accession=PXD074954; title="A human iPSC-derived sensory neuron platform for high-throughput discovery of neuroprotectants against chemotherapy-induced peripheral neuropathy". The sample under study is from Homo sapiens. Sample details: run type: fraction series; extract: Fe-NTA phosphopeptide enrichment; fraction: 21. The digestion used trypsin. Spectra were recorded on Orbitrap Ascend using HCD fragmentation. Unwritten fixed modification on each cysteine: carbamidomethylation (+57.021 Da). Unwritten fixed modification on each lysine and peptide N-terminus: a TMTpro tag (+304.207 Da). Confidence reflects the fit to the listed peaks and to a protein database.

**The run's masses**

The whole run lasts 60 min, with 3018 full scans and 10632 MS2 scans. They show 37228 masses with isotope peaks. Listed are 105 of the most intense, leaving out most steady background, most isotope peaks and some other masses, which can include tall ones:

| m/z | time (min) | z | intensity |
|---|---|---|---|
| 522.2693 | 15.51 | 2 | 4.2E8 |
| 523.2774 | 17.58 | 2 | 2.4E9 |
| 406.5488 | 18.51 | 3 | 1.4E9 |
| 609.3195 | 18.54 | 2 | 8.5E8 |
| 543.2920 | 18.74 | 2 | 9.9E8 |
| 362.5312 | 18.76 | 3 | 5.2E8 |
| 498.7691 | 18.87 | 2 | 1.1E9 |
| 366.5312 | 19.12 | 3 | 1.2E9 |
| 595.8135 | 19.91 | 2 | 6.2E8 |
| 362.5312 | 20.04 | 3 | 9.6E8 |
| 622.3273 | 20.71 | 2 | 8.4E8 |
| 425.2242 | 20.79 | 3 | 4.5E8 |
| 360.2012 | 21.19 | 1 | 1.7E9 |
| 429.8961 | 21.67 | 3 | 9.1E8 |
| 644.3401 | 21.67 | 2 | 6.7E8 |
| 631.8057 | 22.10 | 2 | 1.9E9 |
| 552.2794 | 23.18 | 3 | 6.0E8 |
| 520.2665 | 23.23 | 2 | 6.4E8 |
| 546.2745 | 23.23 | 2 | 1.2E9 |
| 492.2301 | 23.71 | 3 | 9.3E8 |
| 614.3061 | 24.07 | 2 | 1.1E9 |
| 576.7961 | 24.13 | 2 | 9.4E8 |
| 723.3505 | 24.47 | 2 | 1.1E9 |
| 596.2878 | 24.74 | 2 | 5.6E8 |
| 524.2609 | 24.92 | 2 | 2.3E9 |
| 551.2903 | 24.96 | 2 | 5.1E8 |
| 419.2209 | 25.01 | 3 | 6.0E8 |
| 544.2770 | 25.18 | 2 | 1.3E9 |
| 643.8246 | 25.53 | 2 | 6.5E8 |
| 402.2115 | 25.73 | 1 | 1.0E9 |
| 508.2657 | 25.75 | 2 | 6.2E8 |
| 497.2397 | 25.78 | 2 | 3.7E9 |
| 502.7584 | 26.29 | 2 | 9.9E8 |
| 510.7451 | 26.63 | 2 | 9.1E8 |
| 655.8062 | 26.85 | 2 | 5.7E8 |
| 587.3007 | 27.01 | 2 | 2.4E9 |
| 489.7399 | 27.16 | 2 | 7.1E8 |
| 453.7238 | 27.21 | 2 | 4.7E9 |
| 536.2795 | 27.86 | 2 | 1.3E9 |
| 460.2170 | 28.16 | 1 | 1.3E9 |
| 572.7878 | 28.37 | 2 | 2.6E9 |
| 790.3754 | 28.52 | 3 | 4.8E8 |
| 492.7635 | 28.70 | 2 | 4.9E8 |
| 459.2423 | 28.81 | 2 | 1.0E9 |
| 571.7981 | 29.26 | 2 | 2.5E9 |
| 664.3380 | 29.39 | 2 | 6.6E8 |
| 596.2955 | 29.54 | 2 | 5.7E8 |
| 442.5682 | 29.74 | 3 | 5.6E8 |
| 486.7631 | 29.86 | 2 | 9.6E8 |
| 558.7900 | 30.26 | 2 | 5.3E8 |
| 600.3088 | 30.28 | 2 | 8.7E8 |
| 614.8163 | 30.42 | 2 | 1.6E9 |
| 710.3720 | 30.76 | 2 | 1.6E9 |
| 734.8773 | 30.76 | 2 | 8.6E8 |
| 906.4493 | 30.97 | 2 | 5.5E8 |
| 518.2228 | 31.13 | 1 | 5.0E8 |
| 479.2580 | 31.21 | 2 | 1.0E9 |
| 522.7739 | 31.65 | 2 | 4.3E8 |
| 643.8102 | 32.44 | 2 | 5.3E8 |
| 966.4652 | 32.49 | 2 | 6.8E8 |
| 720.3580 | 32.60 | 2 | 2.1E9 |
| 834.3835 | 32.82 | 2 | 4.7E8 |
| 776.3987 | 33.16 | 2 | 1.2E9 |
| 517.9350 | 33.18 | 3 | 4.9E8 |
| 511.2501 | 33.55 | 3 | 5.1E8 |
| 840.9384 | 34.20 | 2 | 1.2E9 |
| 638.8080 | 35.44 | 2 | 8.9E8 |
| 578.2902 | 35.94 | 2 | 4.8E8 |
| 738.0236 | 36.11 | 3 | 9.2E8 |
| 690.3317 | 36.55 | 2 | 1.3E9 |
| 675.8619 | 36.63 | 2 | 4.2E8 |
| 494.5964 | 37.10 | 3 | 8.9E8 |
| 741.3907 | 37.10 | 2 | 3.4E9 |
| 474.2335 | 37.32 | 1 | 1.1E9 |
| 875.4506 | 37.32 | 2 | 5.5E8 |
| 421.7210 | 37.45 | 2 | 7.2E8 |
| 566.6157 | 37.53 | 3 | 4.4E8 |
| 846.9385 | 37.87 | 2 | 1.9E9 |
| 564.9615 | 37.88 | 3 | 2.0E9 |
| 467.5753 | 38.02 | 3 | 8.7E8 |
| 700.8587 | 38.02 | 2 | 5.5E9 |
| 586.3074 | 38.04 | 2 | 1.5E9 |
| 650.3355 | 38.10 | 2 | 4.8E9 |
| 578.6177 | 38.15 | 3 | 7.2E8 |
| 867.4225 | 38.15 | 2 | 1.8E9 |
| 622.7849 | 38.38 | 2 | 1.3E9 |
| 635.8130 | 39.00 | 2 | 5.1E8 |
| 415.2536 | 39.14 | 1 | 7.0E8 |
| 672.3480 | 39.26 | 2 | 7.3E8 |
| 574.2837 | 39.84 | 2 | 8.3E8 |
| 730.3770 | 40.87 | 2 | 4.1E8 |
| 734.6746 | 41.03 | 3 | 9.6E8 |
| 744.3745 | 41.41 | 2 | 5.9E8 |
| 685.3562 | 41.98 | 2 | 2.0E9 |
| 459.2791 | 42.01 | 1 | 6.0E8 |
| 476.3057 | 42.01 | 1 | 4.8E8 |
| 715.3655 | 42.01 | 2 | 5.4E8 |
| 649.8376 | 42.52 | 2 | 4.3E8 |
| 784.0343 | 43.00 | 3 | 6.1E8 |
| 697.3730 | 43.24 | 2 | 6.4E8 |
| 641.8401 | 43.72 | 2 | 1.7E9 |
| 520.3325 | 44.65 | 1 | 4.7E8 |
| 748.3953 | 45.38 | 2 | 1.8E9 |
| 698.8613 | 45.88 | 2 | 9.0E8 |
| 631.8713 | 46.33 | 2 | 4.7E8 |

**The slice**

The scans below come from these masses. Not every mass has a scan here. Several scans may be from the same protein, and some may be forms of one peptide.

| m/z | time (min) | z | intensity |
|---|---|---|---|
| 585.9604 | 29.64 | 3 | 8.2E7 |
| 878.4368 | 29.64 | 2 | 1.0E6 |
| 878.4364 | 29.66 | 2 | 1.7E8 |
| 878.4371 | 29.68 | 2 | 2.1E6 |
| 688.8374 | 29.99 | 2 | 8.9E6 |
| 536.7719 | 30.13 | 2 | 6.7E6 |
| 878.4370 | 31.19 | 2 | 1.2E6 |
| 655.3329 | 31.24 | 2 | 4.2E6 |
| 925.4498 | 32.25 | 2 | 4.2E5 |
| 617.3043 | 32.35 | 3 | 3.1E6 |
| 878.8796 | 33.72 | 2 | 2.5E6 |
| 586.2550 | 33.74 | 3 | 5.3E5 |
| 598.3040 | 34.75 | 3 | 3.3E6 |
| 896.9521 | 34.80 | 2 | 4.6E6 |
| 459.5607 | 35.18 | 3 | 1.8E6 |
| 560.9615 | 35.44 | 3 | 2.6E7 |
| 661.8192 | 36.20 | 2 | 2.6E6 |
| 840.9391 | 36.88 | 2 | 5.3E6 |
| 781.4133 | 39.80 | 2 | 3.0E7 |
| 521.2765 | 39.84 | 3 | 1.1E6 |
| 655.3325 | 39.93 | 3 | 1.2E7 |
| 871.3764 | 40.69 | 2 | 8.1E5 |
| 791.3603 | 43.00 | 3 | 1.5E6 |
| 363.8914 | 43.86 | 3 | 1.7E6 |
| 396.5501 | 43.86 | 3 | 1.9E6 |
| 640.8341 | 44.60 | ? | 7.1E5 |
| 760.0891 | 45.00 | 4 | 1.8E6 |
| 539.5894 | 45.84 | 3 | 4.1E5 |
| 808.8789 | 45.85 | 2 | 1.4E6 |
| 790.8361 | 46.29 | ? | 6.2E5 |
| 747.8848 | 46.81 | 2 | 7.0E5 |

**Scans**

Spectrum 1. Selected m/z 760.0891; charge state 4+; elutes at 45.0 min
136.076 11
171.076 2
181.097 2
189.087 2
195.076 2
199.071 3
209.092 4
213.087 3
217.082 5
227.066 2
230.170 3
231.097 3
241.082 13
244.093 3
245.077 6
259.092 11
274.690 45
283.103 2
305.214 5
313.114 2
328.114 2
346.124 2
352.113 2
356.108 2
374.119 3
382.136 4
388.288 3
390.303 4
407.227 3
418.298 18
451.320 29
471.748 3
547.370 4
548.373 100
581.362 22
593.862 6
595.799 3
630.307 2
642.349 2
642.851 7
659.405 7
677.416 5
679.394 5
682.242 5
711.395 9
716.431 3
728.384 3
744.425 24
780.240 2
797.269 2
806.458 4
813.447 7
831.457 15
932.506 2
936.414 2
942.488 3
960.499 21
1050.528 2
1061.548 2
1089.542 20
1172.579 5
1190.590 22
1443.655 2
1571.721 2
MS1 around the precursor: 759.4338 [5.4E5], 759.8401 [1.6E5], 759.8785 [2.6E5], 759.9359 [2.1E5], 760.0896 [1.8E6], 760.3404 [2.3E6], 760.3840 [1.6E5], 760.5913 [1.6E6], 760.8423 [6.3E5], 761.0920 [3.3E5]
Possible peptides: {"IYYSEETS[+79.9663]SDQGNEDEEEPK": "possible", "IYYSEETSS[+79.9663]DQGNEDEEEPK": "possible"}
The peaks do not settle the modification site.
Explained peaks (first sequence): {"immonium Y": 136.076, "int(SE-CO)": 189.087, "int(SE-H2O)": 199.071, "int(ET-H2O)": 213.087, "int(SE)": 217.082, "int(ED-H2O)": 227.066, "int(ET)": 231.097, "int(EE-H2O)": 241.082, "int(DQ)": 244.093, "int(ED)": 245.077, "int(EE)": 259.092, "y2++": 274.690, "whole tag": 305.214, "int(SEE-H2O)": 328.114, "int(SEE)": 346.124, "int(EDE-H2O)": 356.108, "int(EDE)": 374.119, "a1+": 390.303, "b1+": 418.298, "y1+": 451.320, "y2+": 548.373, "b2+": 581.362, "y3-H2O+": 659.405, "y3+": 677.416, "a3+": 716.431, "b3+": 744.425, "y4+": 806.458, "b4-H2O+": 813.447, "b4+": 831.457, "a5+": 932.506, "b5-H2O+": 942.488, "b5+": 960.499, "y6+": 1050.528, "a6+": 1061.548, "b6+": 1089.542, "b7-H2O+": 1172.579, "b7+": 1190.590}

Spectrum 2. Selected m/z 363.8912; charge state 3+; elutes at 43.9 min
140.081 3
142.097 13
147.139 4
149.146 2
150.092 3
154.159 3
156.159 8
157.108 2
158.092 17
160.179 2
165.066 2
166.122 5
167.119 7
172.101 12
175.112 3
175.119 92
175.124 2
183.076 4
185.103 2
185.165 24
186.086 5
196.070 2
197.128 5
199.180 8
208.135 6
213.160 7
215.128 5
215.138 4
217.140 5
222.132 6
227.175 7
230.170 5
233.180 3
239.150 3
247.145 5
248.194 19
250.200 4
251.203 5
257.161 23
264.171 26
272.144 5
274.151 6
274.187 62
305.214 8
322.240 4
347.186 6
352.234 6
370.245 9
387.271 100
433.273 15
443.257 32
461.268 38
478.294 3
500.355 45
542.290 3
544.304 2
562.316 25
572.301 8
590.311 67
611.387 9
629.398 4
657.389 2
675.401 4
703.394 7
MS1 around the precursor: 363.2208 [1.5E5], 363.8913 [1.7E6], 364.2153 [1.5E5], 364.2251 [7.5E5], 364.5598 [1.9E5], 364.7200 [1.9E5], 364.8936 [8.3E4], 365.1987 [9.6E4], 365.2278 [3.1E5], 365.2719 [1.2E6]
Possible peptides: {"S[-18.0106]SELLVR": "possible", "SS[-18.0106]ELLVR": "possible"}
The peaks do not settle the modification site.
Explained peaks (first sequence): {"y1-H2O+": 157.108, "y1-NH3+": 158.092, "y1+": 175.119, "int(LV-CO)": 185.165, "int(LL-CO)": 199.180, "int(LV)": 213.160, "int(LL)": 227.175, "y2-NH3+": 257.161, "y2+": 274.187, "whole tag": 305.214, "y3-NH3+": 370.245, "y3+": 387.271, "a2+": 433.273, "b2-H2O+": 443.257, "b2+": 461.268, "y4+": 500.355, "a3+": 562.316, "b3-H2O+": 572.301, "b3+": 590.311, "y5-H2O+": 611.387, "y5+": 629.398, "a4+": 675.401, "b4+": 703.394}

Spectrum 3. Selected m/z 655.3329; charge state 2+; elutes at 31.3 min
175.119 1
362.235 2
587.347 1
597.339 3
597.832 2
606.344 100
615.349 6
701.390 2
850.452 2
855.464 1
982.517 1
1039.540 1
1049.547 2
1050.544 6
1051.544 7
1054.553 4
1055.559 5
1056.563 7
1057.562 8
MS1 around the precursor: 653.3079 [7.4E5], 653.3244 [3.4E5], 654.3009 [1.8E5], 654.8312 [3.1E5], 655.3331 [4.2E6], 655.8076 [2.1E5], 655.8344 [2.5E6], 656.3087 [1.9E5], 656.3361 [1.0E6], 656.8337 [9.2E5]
Possible peptides: {"GPQGGPGLS[+79.9663]R": "confident"}
Explained peaks: {"y1+": 175.119, "b1+": 362.235, "b3+": 587.347, "p-H3PO4++": 606.344, "b5+": 701.390, "y9-H3PO4+": 850.452, "b7+": 855.464}

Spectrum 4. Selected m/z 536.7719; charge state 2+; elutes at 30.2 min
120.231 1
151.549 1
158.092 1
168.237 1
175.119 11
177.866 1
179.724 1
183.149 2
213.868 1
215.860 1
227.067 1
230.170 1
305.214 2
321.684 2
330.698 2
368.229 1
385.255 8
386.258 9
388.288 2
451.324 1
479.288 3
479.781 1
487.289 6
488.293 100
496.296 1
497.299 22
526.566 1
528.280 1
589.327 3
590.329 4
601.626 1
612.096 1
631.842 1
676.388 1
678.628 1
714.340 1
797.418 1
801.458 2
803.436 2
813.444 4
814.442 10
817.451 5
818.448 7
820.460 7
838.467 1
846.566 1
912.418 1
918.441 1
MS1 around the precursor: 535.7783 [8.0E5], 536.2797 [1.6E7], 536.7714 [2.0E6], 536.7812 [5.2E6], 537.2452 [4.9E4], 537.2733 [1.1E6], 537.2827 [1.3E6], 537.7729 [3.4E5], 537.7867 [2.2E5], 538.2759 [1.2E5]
Possible peptides: none found

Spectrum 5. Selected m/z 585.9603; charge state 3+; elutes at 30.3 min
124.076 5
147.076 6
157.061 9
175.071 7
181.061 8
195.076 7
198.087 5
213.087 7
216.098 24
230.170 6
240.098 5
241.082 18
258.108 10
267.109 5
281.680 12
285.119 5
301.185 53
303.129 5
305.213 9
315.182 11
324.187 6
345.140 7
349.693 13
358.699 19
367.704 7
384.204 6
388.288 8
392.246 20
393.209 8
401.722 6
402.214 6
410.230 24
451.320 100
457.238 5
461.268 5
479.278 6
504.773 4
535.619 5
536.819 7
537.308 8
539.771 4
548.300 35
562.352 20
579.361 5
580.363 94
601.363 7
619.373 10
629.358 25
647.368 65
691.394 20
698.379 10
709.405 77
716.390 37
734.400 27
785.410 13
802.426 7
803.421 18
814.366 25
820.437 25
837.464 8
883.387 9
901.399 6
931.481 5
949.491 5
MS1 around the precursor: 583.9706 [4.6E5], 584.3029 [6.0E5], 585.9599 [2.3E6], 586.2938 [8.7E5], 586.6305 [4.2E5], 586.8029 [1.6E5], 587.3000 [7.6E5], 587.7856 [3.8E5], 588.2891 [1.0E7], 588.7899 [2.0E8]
Possible peptides: {"SSS[+79.9663]VSSQEEK": "probable"}
Explained peaks: {"int(SS-CO)": 147.076, "int(SS-H2O)": 157.061, "int(SS)": 175.071, "int(SQ-H2O)": 198.087, "int(SQ)": 216.098, "int(QE-H2O)": 240.098, "int(QE)": 258.108, "y2-H2O++": 281.680, "int(SSQ-H2O)": 285.119, "int(SSQ)": 303.129, "whole tag": 305.213, "int(SQE)": 345.140, "b1+": 392.246, "y4-H2O++": 410.230, "y1+": 451.320, "b2-H2O+": 461.268, "b2+": 479.278, "b3-H3PO4+": 548.300, "y2-H2O+": 562.352, "y2+": 580.363, "b4-H3PO4+": 647.368, "y3-H2O+": 691.394, "y3+": 709.405, "b5-H3PO4+": 734.400, "b5-H2O+": 814.366, "y4-NH3+": 820.437, "y4+": 837.464, "b6-H2O+": 901.399, "b7-H3PO4+": 949.491}

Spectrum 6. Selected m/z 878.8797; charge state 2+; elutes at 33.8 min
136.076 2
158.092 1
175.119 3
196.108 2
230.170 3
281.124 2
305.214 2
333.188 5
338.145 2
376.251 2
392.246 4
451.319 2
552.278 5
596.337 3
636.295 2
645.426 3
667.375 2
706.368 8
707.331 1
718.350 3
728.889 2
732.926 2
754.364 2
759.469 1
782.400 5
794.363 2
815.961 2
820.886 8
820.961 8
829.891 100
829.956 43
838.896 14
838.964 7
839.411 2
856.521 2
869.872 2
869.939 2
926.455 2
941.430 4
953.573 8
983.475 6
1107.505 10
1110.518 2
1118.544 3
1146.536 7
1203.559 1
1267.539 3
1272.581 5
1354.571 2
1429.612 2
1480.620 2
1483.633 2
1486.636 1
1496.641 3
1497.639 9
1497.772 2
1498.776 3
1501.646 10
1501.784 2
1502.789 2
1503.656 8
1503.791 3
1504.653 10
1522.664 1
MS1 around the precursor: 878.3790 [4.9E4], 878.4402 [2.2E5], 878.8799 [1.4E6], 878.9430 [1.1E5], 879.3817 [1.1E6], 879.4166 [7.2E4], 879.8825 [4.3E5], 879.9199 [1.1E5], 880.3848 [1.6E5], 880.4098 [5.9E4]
Possible peptides: {"SCPS[+79.9663]FSASSEGTR": "confident"}
Explained peaks: {"y1-NH3+": 158.092, "y1+": 175.119, "whole tag": 305.214, "y3+": 333.188, "b1+": 392.246, "b2+": 552.278, "y6+": 636.295, "y7+": 707.331, "b4-H3PO4+": 718.350, "y8+": 794.363, "p-H3PO4++": 829.891, "p-H2O++": 869.872, "y9+": 941.430, "y11-H3PO4+": 1107.505, "b8-H3PO4+": 1110.518, "y12-H3PO4+": 1267.539}

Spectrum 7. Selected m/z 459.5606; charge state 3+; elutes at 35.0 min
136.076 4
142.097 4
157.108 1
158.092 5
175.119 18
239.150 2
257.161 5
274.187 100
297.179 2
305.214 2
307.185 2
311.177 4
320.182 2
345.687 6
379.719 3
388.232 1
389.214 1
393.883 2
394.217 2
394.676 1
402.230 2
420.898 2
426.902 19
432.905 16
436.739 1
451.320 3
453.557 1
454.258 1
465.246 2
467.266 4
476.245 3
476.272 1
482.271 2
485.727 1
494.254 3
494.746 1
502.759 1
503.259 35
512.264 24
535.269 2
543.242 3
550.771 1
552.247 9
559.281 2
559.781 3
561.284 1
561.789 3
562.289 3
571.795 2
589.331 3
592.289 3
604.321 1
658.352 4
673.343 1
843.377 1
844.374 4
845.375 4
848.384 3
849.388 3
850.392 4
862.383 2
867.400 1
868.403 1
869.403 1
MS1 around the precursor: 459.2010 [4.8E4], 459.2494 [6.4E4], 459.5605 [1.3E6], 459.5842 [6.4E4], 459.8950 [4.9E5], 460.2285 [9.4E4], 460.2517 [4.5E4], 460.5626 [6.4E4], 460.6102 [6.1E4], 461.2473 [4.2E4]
Possible peptides: {"CRS[+79.9663]LSDVR": "confident"}
Explained peaks: {"y1-H2O+": 157.108, "y1-NH3+": 158.092, "y1+": 175.119, "y2-NH3+": 257.161, "y2+": 274.187, "whole tag": 305.214, "b2++": 311.177, "b3-H3PO4++": 345.687, "y3+": 389.214, "b3++": 394.676, "b4-H3PO4++": 402.230, "p-H3PO4+++": 426.902, "p-H2O+++": 453.557, "b1+": 465.246, "y4+": 476.245, "b5-H2O++": 485.727, "b6-H3PO4++": 503.259, "b6-H2O++": 543.242, "b6++": 552.247, "y5+": 589.331, "b2-NH3+": 604.321, "y6-H3PO4+": 658.352}

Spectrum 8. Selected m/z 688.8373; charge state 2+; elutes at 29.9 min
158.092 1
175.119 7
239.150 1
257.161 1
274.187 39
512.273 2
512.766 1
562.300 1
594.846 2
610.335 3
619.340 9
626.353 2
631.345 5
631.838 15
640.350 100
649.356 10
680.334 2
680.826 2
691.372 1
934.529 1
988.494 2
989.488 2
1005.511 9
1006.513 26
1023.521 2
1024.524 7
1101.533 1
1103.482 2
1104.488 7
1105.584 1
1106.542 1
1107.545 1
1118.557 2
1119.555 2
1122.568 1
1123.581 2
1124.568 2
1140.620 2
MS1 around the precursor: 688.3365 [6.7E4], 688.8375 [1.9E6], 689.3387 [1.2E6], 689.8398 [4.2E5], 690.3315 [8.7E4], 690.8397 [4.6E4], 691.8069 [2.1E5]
Possible peptides: {"CRS[+79.9663]LSDVR": "possible", "CRSLS[+79.9663]DVR": "unlikely"}
The peaks do not settle the modification site.
Explained peaks (first sequence): {"y1-NH3+": 158.092, "y1+": 175.119, "y2-NH3+": 257.161, "y2+": 274.187, "p-NH3++": 680.334, "b6-H3PO4+": 1005.511, "b6+": 1103.482}

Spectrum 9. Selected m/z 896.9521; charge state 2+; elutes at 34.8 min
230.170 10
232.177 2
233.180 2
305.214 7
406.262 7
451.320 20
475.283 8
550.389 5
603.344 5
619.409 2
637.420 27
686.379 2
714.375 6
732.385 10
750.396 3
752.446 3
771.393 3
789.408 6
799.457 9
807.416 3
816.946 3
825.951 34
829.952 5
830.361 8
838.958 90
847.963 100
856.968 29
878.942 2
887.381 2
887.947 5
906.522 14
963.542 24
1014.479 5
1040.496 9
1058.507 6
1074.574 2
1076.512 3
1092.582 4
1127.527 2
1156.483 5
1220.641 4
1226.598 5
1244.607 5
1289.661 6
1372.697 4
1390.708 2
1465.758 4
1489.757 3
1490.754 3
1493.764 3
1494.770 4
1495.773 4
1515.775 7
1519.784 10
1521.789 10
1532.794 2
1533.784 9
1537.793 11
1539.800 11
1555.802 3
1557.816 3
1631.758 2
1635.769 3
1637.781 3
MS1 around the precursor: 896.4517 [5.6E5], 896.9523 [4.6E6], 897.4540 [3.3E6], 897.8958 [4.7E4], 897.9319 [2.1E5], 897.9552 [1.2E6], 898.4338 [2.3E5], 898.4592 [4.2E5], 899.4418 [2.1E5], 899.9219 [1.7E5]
Possible peptides: {"TS[+79.9663]QEGPGDSVK": "confident"}
Explained peaks: {"whole tag": 305.214, "b1+": 406.262, "y1+": 451.320, "b2-H3PO4+": 475.283, "y2+": 550.389, "b3-H3PO4+": 603.344, "y3-H2O+": 619.409, "y3+": 637.420, "b4-H3PO4+": 732.385, "y4+": 752.446, "b5-H3PO4+": 789.408, "b4+": 830.361, "p-H3PO4++": 847.963, "b5+": 887.381, "p-H2O++": 887.947, "y6+": 906.522, "y7+": 963.542, "b8-H3PO4+": 1058.507, "y8-H2O+": 1074.574, "y8+": 1092.582, "b8+": 1156.483, "y9+": 1220.641, "b10-H3PO4+": 1244.607, "y10-H3PO4+": 1289.661}

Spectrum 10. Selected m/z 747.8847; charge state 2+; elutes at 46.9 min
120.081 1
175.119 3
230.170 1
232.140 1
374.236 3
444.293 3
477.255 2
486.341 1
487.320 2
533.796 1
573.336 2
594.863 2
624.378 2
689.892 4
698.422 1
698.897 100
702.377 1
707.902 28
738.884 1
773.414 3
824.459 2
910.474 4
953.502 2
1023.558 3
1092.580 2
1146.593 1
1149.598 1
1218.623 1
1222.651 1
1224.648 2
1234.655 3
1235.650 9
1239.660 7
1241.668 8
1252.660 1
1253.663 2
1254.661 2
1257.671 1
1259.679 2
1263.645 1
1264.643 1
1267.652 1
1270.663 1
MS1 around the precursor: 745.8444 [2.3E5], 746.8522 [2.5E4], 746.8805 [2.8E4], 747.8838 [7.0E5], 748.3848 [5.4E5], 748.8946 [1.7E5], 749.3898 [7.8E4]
Possible peptides: {"S[+79.9663]LHAEELVGR": "confident"}
Explained peaks: {"y1+": 175.119, "y2+": 232.140, "y4+": 444.293, "b6-H3PO4++": 477.255, "b2-H3PO4+": 487.320, "b7-H3PO4++": 533.796, "y5+": 573.336, "b3-H3PO4+": 624.378, "p-H3PO4++": 698.897, "y6+": 702.377, "p-H2O++": 738.884, "y7+": 773.414, "b5-H3PO4+": 824.459, "y8+": 910.474, "b6-H3PO4+": 953.502, "y9+": 1023.558}

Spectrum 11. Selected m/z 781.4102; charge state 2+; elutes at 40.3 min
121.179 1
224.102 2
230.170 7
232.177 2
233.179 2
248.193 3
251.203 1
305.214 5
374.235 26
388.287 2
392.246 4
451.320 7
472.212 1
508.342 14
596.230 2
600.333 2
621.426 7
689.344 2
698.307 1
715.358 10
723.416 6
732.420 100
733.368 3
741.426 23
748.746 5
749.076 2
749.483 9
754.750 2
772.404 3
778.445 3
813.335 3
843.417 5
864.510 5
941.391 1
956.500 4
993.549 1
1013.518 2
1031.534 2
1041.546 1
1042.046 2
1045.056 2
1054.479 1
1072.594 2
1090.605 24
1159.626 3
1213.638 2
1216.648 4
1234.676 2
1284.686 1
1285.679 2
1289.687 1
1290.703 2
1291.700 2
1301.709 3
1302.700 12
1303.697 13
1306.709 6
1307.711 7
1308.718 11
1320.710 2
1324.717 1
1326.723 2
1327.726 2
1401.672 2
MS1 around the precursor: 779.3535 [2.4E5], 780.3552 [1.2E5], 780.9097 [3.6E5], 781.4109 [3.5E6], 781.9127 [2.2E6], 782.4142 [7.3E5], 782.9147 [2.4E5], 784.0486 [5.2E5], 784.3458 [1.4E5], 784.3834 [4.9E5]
Possible peptides: {"S[+79.9663]PEDQLGK": "confident"}
Explained peaks: {"whole tag": 305.214, "y1+": 451.320, "b1+": 472.212, "y2+": 508.342, "b3-H3PO4+": 600.333, "y3+": 621.426, "b3+": 698.307, "b4-H3PO4+": 715.358, "p-H3PO4++": 732.420, "y4+": 749.483, "p-H2O++": 772.404, "b4+": 813.335, "b5-H3PO4+": 843.417, "y5+": 864.510, "b5+": 941.391, "b6-H3PO4+": 956.500, "y6+": 993.549, "b7-H3PO4+": 1013.518, "b6+": 1054.479, "y7-H2O+": 1072.594, "y7+": 1090.605}

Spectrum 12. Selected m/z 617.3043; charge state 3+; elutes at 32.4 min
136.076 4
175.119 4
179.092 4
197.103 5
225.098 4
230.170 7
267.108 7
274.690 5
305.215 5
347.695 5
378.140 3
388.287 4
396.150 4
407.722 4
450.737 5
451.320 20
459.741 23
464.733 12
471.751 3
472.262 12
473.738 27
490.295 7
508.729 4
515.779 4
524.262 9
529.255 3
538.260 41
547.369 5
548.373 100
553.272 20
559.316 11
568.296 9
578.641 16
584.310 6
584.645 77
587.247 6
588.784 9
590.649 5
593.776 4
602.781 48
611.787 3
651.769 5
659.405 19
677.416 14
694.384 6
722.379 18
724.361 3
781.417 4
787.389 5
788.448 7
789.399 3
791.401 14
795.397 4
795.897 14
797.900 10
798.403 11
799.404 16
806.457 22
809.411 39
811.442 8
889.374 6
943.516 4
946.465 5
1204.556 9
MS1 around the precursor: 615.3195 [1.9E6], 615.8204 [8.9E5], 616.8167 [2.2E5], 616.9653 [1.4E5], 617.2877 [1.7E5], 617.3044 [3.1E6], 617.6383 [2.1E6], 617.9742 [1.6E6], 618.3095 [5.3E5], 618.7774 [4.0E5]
Possible peptides: {"GQS[+79.9663]YSHEEPK": "confident"}
Explained peaks: {"immonium Y": 136.076, "int(SH-CO)": 197.103, "int(SH)": 225.098, "int(HE)": 267.108, "y2++": 274.690, "whole tag": 305.215, "int(HEE-H2O)": 378.140, "int(HEE)": 396.150, "y1+": 451.320, "y5++": 472.262, "b6-H3PO4++": 473.738, "b2+": 490.295, "y6++": 515.779, "b7-H3PO4++": 538.260, "y2+": 548.373, "b3-H3PO4+": 559.316, "p-H3PO4+++": 584.645, "b7++": 587.247, "b8-H3PO4++": 602.781, "b8++": 651.769, "y3-H2O+": 659.405, "y3+": 677.416, "b4-H3PO4+": 722.379, "y4-H2O+": 788.448, "y4+": 806.457, "b5-H3PO4+": 809.411, "b5-H2O+": 889.374, "y5+": 943.516, "b6-H3PO4+": 946.465, "b8-H3PO4+": 1204.556}

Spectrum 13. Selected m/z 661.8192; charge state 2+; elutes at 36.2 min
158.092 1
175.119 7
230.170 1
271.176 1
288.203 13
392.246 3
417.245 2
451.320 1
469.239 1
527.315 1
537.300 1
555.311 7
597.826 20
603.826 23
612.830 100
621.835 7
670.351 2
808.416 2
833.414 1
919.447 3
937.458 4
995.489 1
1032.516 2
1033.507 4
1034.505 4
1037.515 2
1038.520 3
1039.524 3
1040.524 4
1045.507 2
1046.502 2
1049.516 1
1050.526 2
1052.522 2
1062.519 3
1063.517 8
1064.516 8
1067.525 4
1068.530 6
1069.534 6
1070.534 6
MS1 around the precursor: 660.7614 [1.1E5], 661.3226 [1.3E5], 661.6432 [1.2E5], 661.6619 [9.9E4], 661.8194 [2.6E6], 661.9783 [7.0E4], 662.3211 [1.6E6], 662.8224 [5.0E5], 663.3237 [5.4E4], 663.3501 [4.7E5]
Possible peptides: {"SYPS[+79.9663]SELR": "possible", "SYPSS[+79.9663]ELR": "possible"}
The peaks do not settle the modification site.
Explained peaks (first sequence): {"y1-NH3+": 158.092, "y1+": 175.119, "y2-NH3+": 271.176, "y2+": 288.203, "b1+": 392.246, "y3+": 417.245, "a2+": 527.315, "b2-H2O+": 537.300, "b2+": 555.311, "p-H3PO4++": 612.830, "y6-H3PO4+": 670.351, "b5-H3PO4+": 808.416, "y7-H3PO4+": 833.414, "b6-H3PO4+": 937.458}

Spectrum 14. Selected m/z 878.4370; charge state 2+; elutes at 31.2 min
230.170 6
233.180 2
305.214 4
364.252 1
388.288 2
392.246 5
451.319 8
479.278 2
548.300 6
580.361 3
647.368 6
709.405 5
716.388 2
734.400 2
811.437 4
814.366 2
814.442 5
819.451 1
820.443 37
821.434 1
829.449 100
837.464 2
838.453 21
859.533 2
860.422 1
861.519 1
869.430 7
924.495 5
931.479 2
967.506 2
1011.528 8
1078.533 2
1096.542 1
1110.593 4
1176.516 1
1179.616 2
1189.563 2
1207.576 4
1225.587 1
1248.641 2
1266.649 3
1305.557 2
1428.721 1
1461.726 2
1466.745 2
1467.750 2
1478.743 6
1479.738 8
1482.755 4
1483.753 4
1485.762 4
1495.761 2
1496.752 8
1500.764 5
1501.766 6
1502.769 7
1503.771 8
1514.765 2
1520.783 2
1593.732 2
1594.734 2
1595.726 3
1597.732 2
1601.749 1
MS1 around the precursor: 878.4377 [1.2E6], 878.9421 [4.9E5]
The same neutral mass as scan 5, in a different charge state. The peaks in common include that scan's b1+, b2+, y1+, y2+, y3+ and y4+.
Possible peptides: {"SSS[+79.9663]VSSQEEK": "confident"}
Explained peaks: {"whole tag": 305.214, "a1+": 364.252, "b1+": 392.246, "y1+": 451.319, "b2+": 479.278, "b3-H3PO4+": 548.300, "y2+": 580.361, "b4-H3PO4+": 647.368, "y3+": 709.405, "b5-H3PO4+": 734.400, "b5-H2O+": 814.366, "y4-H2O+": 819.451, "y4-NH3+": 820.443, "b6-H3PO4+": 821.434, "p-H3PO4++": 829.449, "y4+": 837.464, "p-H2O++": 869.430, "y5+": 924.495, "y6+": 1011.528, "b8-H3PO4+": 1078.533, "y7+": 1110.593, "b8+": 1176.516, "y8-H3PO4+": 1179.616, "b9-H3PO4+": 1207.576, "y9-H3PO4+": 1266.649, "b9+": 1305.557}

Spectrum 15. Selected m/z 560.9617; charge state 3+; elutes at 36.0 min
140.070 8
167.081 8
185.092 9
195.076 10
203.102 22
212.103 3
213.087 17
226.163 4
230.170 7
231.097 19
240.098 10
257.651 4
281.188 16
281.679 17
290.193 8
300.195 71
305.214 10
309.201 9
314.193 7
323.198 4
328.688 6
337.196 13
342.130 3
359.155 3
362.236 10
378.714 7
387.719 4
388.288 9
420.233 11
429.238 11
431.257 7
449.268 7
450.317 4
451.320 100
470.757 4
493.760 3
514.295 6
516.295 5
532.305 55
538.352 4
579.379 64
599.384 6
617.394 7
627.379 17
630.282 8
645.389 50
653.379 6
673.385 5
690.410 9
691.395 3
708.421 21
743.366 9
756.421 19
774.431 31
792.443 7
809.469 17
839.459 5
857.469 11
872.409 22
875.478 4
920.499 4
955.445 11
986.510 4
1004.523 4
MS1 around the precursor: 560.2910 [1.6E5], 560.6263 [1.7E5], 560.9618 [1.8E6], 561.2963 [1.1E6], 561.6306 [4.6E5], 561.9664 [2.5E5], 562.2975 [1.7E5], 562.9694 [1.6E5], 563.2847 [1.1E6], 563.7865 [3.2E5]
Possible peptides: {"GST[+79.9663]IETEQK": "probable", "GS[+79.9663]TIETEQK": "unlikely"}
The peaks do not settle the modification site.
Explained peaks (first sequence): {"int(ET-CO)": 203.102, "int(ET-H2O)": 213.087, "y1++": 226.163, "int(ET)": 231.097, "y2-NH3++": 281.679, "y2++": 290.193, "whole tag": 305.214, "int(TEQ)": 359.155, "b1+": 362.236, "b2-H2O+": 431.257, "b2+": 449.268, "y1+": 451.320, "b3-H3PO4+": 532.305, "y2+": 579.379, "b3+": 630.282, "b4-H3PO4+": 645.389, "y3-H2O+": 690.410, "y3-NH3+": 691.395, "y3+": 708.421, "b4+": 743.366, "b5-H3PO4+": 774.431, "y4-NH3+": 792.443, "y4+": 809.469, "b5+": 872.409, "b6-H3PO4+": 875.478, "y5-H2O+": 920.499, "b6-H2O+": 955.445, "b7-H3PO4+": 1004.523}

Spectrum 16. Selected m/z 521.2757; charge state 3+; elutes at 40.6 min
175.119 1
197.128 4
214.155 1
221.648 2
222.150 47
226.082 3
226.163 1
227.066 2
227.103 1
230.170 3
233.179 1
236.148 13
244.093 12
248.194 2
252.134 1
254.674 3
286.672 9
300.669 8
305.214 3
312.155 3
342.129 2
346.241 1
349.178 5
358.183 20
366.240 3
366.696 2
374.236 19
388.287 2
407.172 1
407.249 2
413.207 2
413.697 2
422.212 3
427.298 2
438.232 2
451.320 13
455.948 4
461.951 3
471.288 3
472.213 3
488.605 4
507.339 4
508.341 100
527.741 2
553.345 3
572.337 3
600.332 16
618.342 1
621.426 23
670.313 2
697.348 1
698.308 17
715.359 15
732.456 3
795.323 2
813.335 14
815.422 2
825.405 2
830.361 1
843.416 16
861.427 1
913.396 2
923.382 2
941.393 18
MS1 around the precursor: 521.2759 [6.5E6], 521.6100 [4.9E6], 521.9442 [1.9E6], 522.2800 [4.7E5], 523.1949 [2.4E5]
The same neutral mass as scan 11, at another charge and at about the same time. The peaks in common include scan 11's b1+, b3+, b4+, b5+, y1+, y2+ and y3+.
Possible peptides: {"S[+79.9663]PEDQLGK": "confident"}
Explained peaks: {"y1++": 226.163, "int(PE)": 227.103, "int(DQ)": 244.093, "y2++": 254.674, "whole tag": 305.214, "int(PED)": 342.129, "y1+": 451.320, "b2-H3PO4+": 471.288, "b1+": 472.213, "y2+": 508.341, "b3-H3PO4+": 600.332, "y3+": 621.426, "a3+": 670.313, "b3+": 698.308, "b4-H3PO4+": 715.359, "y4-NH3+": 732.456, "b4-H2O+": 795.323, "b4+": 813.335, "b5-H3PO4+": 843.416, "a5+": 913.396, "b5-H2O+": 923.382, "b5+": 941.393}

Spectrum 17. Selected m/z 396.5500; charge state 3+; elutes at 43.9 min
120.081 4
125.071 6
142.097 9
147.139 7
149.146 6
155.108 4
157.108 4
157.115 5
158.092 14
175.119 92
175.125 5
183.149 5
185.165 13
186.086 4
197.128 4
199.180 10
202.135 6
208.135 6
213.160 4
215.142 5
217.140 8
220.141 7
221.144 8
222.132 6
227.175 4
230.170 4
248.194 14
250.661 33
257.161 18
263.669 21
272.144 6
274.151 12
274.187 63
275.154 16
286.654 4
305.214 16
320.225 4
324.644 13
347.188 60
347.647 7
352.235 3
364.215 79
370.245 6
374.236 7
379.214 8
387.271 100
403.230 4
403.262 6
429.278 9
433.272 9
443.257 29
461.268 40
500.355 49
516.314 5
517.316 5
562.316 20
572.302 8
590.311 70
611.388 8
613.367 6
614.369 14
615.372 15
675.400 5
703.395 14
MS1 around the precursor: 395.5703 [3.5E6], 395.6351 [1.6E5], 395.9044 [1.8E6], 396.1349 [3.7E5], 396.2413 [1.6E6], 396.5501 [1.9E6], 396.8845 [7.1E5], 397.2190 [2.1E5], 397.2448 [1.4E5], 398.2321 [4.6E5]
Possible peptides: {"SS[+79.9663]ELLVR": "possible", "S[+79.9663]SELLVR": "possible"}
The peaks do not settle the modification site.
Explained peaks (first sequence): {"y1-H2O+": 157.108, "y1-NH3+": 158.092, "y1+": 175.119, "int(LV-CO)": 185.165, "int(LL-CO)": 199.180, "int(LV)": 213.160, "int(LL)": 227.175, "y2-NH3+": 257.161, "y2+": 274.187, "whole tag": 305.214, "y3-NH3+": 370.245, "y3+": 387.271, "b2-H3PO4+": 461.268, "y4+": 500.355, "b3-H3PO4+": 590.311, "y5-H2O+": 611.388, "b4-H3PO4+": 703.395}

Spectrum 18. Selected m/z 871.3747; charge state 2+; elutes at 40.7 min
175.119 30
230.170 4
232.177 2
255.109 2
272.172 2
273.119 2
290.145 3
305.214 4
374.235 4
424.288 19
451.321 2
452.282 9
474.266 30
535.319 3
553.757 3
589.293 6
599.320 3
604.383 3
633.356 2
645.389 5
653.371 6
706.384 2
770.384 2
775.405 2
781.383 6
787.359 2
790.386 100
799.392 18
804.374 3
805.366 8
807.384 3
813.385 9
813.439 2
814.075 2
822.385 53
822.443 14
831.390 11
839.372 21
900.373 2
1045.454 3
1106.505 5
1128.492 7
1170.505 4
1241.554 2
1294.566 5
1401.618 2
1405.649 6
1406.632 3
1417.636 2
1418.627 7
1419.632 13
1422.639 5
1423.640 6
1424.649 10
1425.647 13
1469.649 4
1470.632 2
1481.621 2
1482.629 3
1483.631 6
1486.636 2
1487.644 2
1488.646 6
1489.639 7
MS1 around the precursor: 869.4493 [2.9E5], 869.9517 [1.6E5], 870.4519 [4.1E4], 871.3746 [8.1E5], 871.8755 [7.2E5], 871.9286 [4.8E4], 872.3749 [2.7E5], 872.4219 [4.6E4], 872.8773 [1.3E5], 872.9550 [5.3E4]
Possible peptides: {"FM[+15.9949]GNS[+79.9663]SEDALDR": "probable", "FM[+15.9949]GNSS[+79.9663]EDALDR": "unlikely"}
The peaks do not settle the modification site.
Explained peaks (first sequence): {"y1+": 175.119, "y2-NH3+": 273.119, "y2+": 290.145, "whole tag": 305.214, "a1+": 424.288, "b1+": 452.282, "y4+": 474.266, "b2-CH4SO+": 535.319, "y5+": 589.293, "b2+": 599.320, "b4-CH4SO+": 706.384, "b4+": 770.384, "y7-H2O+": 787.359, "y7+": 805.366, "p-H3PO4++": 822.385, "p-CH4SO++": 839.372, "y10-H3PO4+": 1045.454, "b8-H3PO4+": 1170.505, "b11-H3PO4+": 1469.649}

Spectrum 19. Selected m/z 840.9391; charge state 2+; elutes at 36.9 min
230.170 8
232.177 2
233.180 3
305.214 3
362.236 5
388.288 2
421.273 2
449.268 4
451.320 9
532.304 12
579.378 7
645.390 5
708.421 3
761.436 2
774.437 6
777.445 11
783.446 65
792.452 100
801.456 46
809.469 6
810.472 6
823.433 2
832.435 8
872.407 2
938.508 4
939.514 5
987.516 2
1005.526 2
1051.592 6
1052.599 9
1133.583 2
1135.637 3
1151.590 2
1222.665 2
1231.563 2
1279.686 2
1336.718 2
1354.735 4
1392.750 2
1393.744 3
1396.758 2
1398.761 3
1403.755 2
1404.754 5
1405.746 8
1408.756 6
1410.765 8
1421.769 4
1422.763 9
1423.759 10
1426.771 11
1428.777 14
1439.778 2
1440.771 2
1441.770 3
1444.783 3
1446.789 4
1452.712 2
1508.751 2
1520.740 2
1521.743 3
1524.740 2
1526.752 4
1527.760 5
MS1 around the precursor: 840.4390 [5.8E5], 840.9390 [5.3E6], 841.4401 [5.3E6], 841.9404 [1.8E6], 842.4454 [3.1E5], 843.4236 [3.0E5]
Same neutral mass as scan 15, at another charge. The peaks in common include scan 15's b1+, b2+, b5+, y1+, y2+, y3+ and y4+.
Possible peptides: {"GST[+79.9663]IETEQK": "confident"}
Explained peaks: {"whole tag": 305.214, "b1+": 362.236, "a2+": 421.273, "b2+": 449.268, "y1+": 451.320, "b3-H3PO4+": 532.304, "y2+": 579.378, "b4-H3PO4+": 645.390, "y3+": 708.421, "b5-H3PO4+": 774.437, "y4+": 809.469, "y4+ iso1": 810.472, "b5+": 872.407, "y5+": 938.508, "y6+": 1051.592}

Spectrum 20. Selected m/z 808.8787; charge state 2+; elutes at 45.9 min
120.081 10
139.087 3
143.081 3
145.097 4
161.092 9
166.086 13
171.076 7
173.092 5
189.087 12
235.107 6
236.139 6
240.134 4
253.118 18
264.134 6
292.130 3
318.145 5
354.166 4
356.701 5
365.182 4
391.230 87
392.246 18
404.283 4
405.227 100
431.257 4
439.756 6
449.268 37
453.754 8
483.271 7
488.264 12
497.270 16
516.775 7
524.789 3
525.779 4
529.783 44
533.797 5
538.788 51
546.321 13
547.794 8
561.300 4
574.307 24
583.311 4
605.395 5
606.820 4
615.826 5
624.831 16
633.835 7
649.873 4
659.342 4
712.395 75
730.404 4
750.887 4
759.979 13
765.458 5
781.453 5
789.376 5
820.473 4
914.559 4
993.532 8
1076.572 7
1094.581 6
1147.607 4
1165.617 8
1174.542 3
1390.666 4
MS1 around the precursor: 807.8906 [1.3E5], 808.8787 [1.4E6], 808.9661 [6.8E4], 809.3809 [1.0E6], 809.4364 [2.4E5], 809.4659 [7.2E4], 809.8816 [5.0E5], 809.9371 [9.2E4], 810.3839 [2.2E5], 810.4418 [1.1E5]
Possible peptides: {"SGPPS[+79.9663]PPSTATSF": "confident"}
Explained peaks: {"immonium F": 120.081, "y1+": 166.086, "y2-H2O+": 235.107, "y2+": 253.118, "y3+": 354.166, "b1+": 392.246, "b2-H2O+": 431.257, "b2+": 449.268, "b3+": 546.321, "b5-H3PO4+": 712.395, "y8-H2O+": 789.376, "b8-H3PO4+": 993.532, "b9-H3PO4+": 1094.581, "b10-H3PO4+": 1165.617, "b9-H2O+": 1174.542}

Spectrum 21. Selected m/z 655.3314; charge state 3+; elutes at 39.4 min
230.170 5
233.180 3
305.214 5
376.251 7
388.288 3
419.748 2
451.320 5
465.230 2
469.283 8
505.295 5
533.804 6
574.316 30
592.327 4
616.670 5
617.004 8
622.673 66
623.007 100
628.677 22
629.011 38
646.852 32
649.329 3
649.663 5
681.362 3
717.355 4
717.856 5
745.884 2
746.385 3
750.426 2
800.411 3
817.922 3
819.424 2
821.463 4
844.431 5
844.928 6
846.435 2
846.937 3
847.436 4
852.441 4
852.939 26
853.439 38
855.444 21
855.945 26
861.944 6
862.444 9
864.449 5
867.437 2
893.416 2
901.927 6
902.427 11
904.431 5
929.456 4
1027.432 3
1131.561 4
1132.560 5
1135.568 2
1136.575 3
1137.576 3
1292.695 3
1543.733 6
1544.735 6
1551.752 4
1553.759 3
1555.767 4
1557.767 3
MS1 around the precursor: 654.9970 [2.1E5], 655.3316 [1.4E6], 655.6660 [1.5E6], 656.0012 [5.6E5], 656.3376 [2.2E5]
Possible peptides: {"AES[+79.9663]PEEVACRK": "confident"}
Explained peaks: {"whole tag": 305.214, "b1+": 376.251, "y4++": 419.748, "y1+": 451.320, "y5++": 469.283, "b2+": 505.295, "y6++": 533.804, "b3-H3PO4+": 574.316, "p-H3PO4+++": 622.673, "p-H3PO4+++ iso1": 623.007, "y8++": 646.852, "p-H2O+++": 649.329, "p-NH3+++": 649.663, "y9-H3PO4++": 681.362, "y10-H3PO4++": 745.884, "y10-H3PO4++ iso1": 746.385, "y3-NH3+": 750.426, "b5-H3PO4+": 800.411, "y4-NH3+": 821.463, "b6-H3PO4+": 929.456, "b6+": 1027.432, "y8+": 1292.695}

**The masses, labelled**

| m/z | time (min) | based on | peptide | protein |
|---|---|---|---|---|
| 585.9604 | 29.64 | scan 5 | SSS[+79.9663]VSSQEEK | TSC2 |
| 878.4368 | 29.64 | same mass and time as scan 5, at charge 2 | SSS[+79.9663]VSSQEEK | TSC2 |
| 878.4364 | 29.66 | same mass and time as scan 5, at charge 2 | SSS[+79.9663]VSSQEEK | TSC2 |
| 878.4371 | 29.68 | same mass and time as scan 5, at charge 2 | SSS[+79.9663]VSSQEEK | TSC2 |
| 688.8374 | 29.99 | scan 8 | CRS[+79.9663]LSDVR (site uncertain) | PRRT3 |
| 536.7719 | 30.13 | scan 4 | unlabelled | - |
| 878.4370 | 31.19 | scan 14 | SSS[+79.9663]VSSQEEK | TSC2 |
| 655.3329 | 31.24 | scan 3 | GPQGGPGLS[+79.9663]R | PRRT3 |
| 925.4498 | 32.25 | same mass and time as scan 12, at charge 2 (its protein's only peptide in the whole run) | GQS[+79.9663]YSHEEPK | ZC3H12C (rests on one peptide) |
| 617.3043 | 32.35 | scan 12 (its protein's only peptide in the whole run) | GQS[+79.9663]YSHEEPK | ZC3H12C (rests on one peptide) |
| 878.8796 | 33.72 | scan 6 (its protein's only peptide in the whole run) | SCPS[+79.9663]FSASSEGTR | DCK (rests on one peptide) |
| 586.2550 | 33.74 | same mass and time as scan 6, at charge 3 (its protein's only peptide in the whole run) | SCPS[+79.9663]FSASSEGTR | DCK (rests on one peptide) |
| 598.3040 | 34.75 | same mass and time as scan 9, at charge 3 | TS[+79.9663]QEGPGDSVK | KLC4 |
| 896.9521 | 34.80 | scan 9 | TS[+79.9663]QEGPGDSVK | KLC4 |
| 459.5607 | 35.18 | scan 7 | CRS[+79.9663]LSDVR | PRRT3 |
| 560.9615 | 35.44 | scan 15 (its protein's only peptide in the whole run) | GST[+79.9663]IETEQK (site uncertain) | ENAH (rests on one peptide) |
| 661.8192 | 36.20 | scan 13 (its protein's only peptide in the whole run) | SYPS[+79.9663]SELR (site uncertain) | CLCN6 (rests on one peptide) |
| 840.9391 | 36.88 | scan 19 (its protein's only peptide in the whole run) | GST[+79.9663]IETEQK | ENAH (rests on one peptide) |
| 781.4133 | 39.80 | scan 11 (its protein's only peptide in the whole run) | S[+79.9663]PEDQLGK | TASOR (rests on one peptide) |
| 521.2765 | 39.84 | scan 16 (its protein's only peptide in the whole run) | S[+79.9663]PEDQLGK | TASOR (rests on one peptide) |
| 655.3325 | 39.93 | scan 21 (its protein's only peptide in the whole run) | AES[+79.9663]PEEVACRK | HUWE1 (rests on one peptide) |
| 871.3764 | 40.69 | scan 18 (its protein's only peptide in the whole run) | FM[+15.9949]GNS[+79.9663]SEDALDR (site uncertain) | SLC9A6 (rests on one peptide) |
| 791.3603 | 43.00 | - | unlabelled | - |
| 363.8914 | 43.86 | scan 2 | S[-18.0106]SELLVR (site uncertain) | KLC4 |
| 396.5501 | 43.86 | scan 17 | SS[+79.9663]ELLVR (site uncertain) | KLC4 |
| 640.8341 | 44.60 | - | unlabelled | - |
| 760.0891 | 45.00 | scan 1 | IYYSEETS[+79.9663]SDQGNEDEEEPK (site uncertain) | PLCG1 |
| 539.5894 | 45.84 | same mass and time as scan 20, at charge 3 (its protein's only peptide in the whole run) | SGPPS[+79.9663]PPSTATSF | SRCAP (rests on one peptide) |
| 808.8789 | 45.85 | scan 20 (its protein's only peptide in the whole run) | SGPPS[+79.9663]PPSTATSF | SRCAP (rests on one peptide) |
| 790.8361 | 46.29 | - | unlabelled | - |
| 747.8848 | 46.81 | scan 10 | S[+79.9663]LHAEELVGR | TSC2 |

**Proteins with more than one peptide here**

- Scans 2, 9 and 17: 2 peptides of Kinesin light chain 4 (KLC4, Q9NSK0). These scans cover residues 518-528 and 565-571 of its 619 residues.
- Scans 3, 7 and 8: 2 peptides of Proline-rich transmembrane protein 3 (PRRT3, Q5FWE3). These scans cover residues 781-790 and 872-879 of its 981 residues.
- Scans 5, 10 and 14: 2 peptides of Tuberin (TSC2, P49815). These scans cover residues 1336-1355 of its 1807 residues.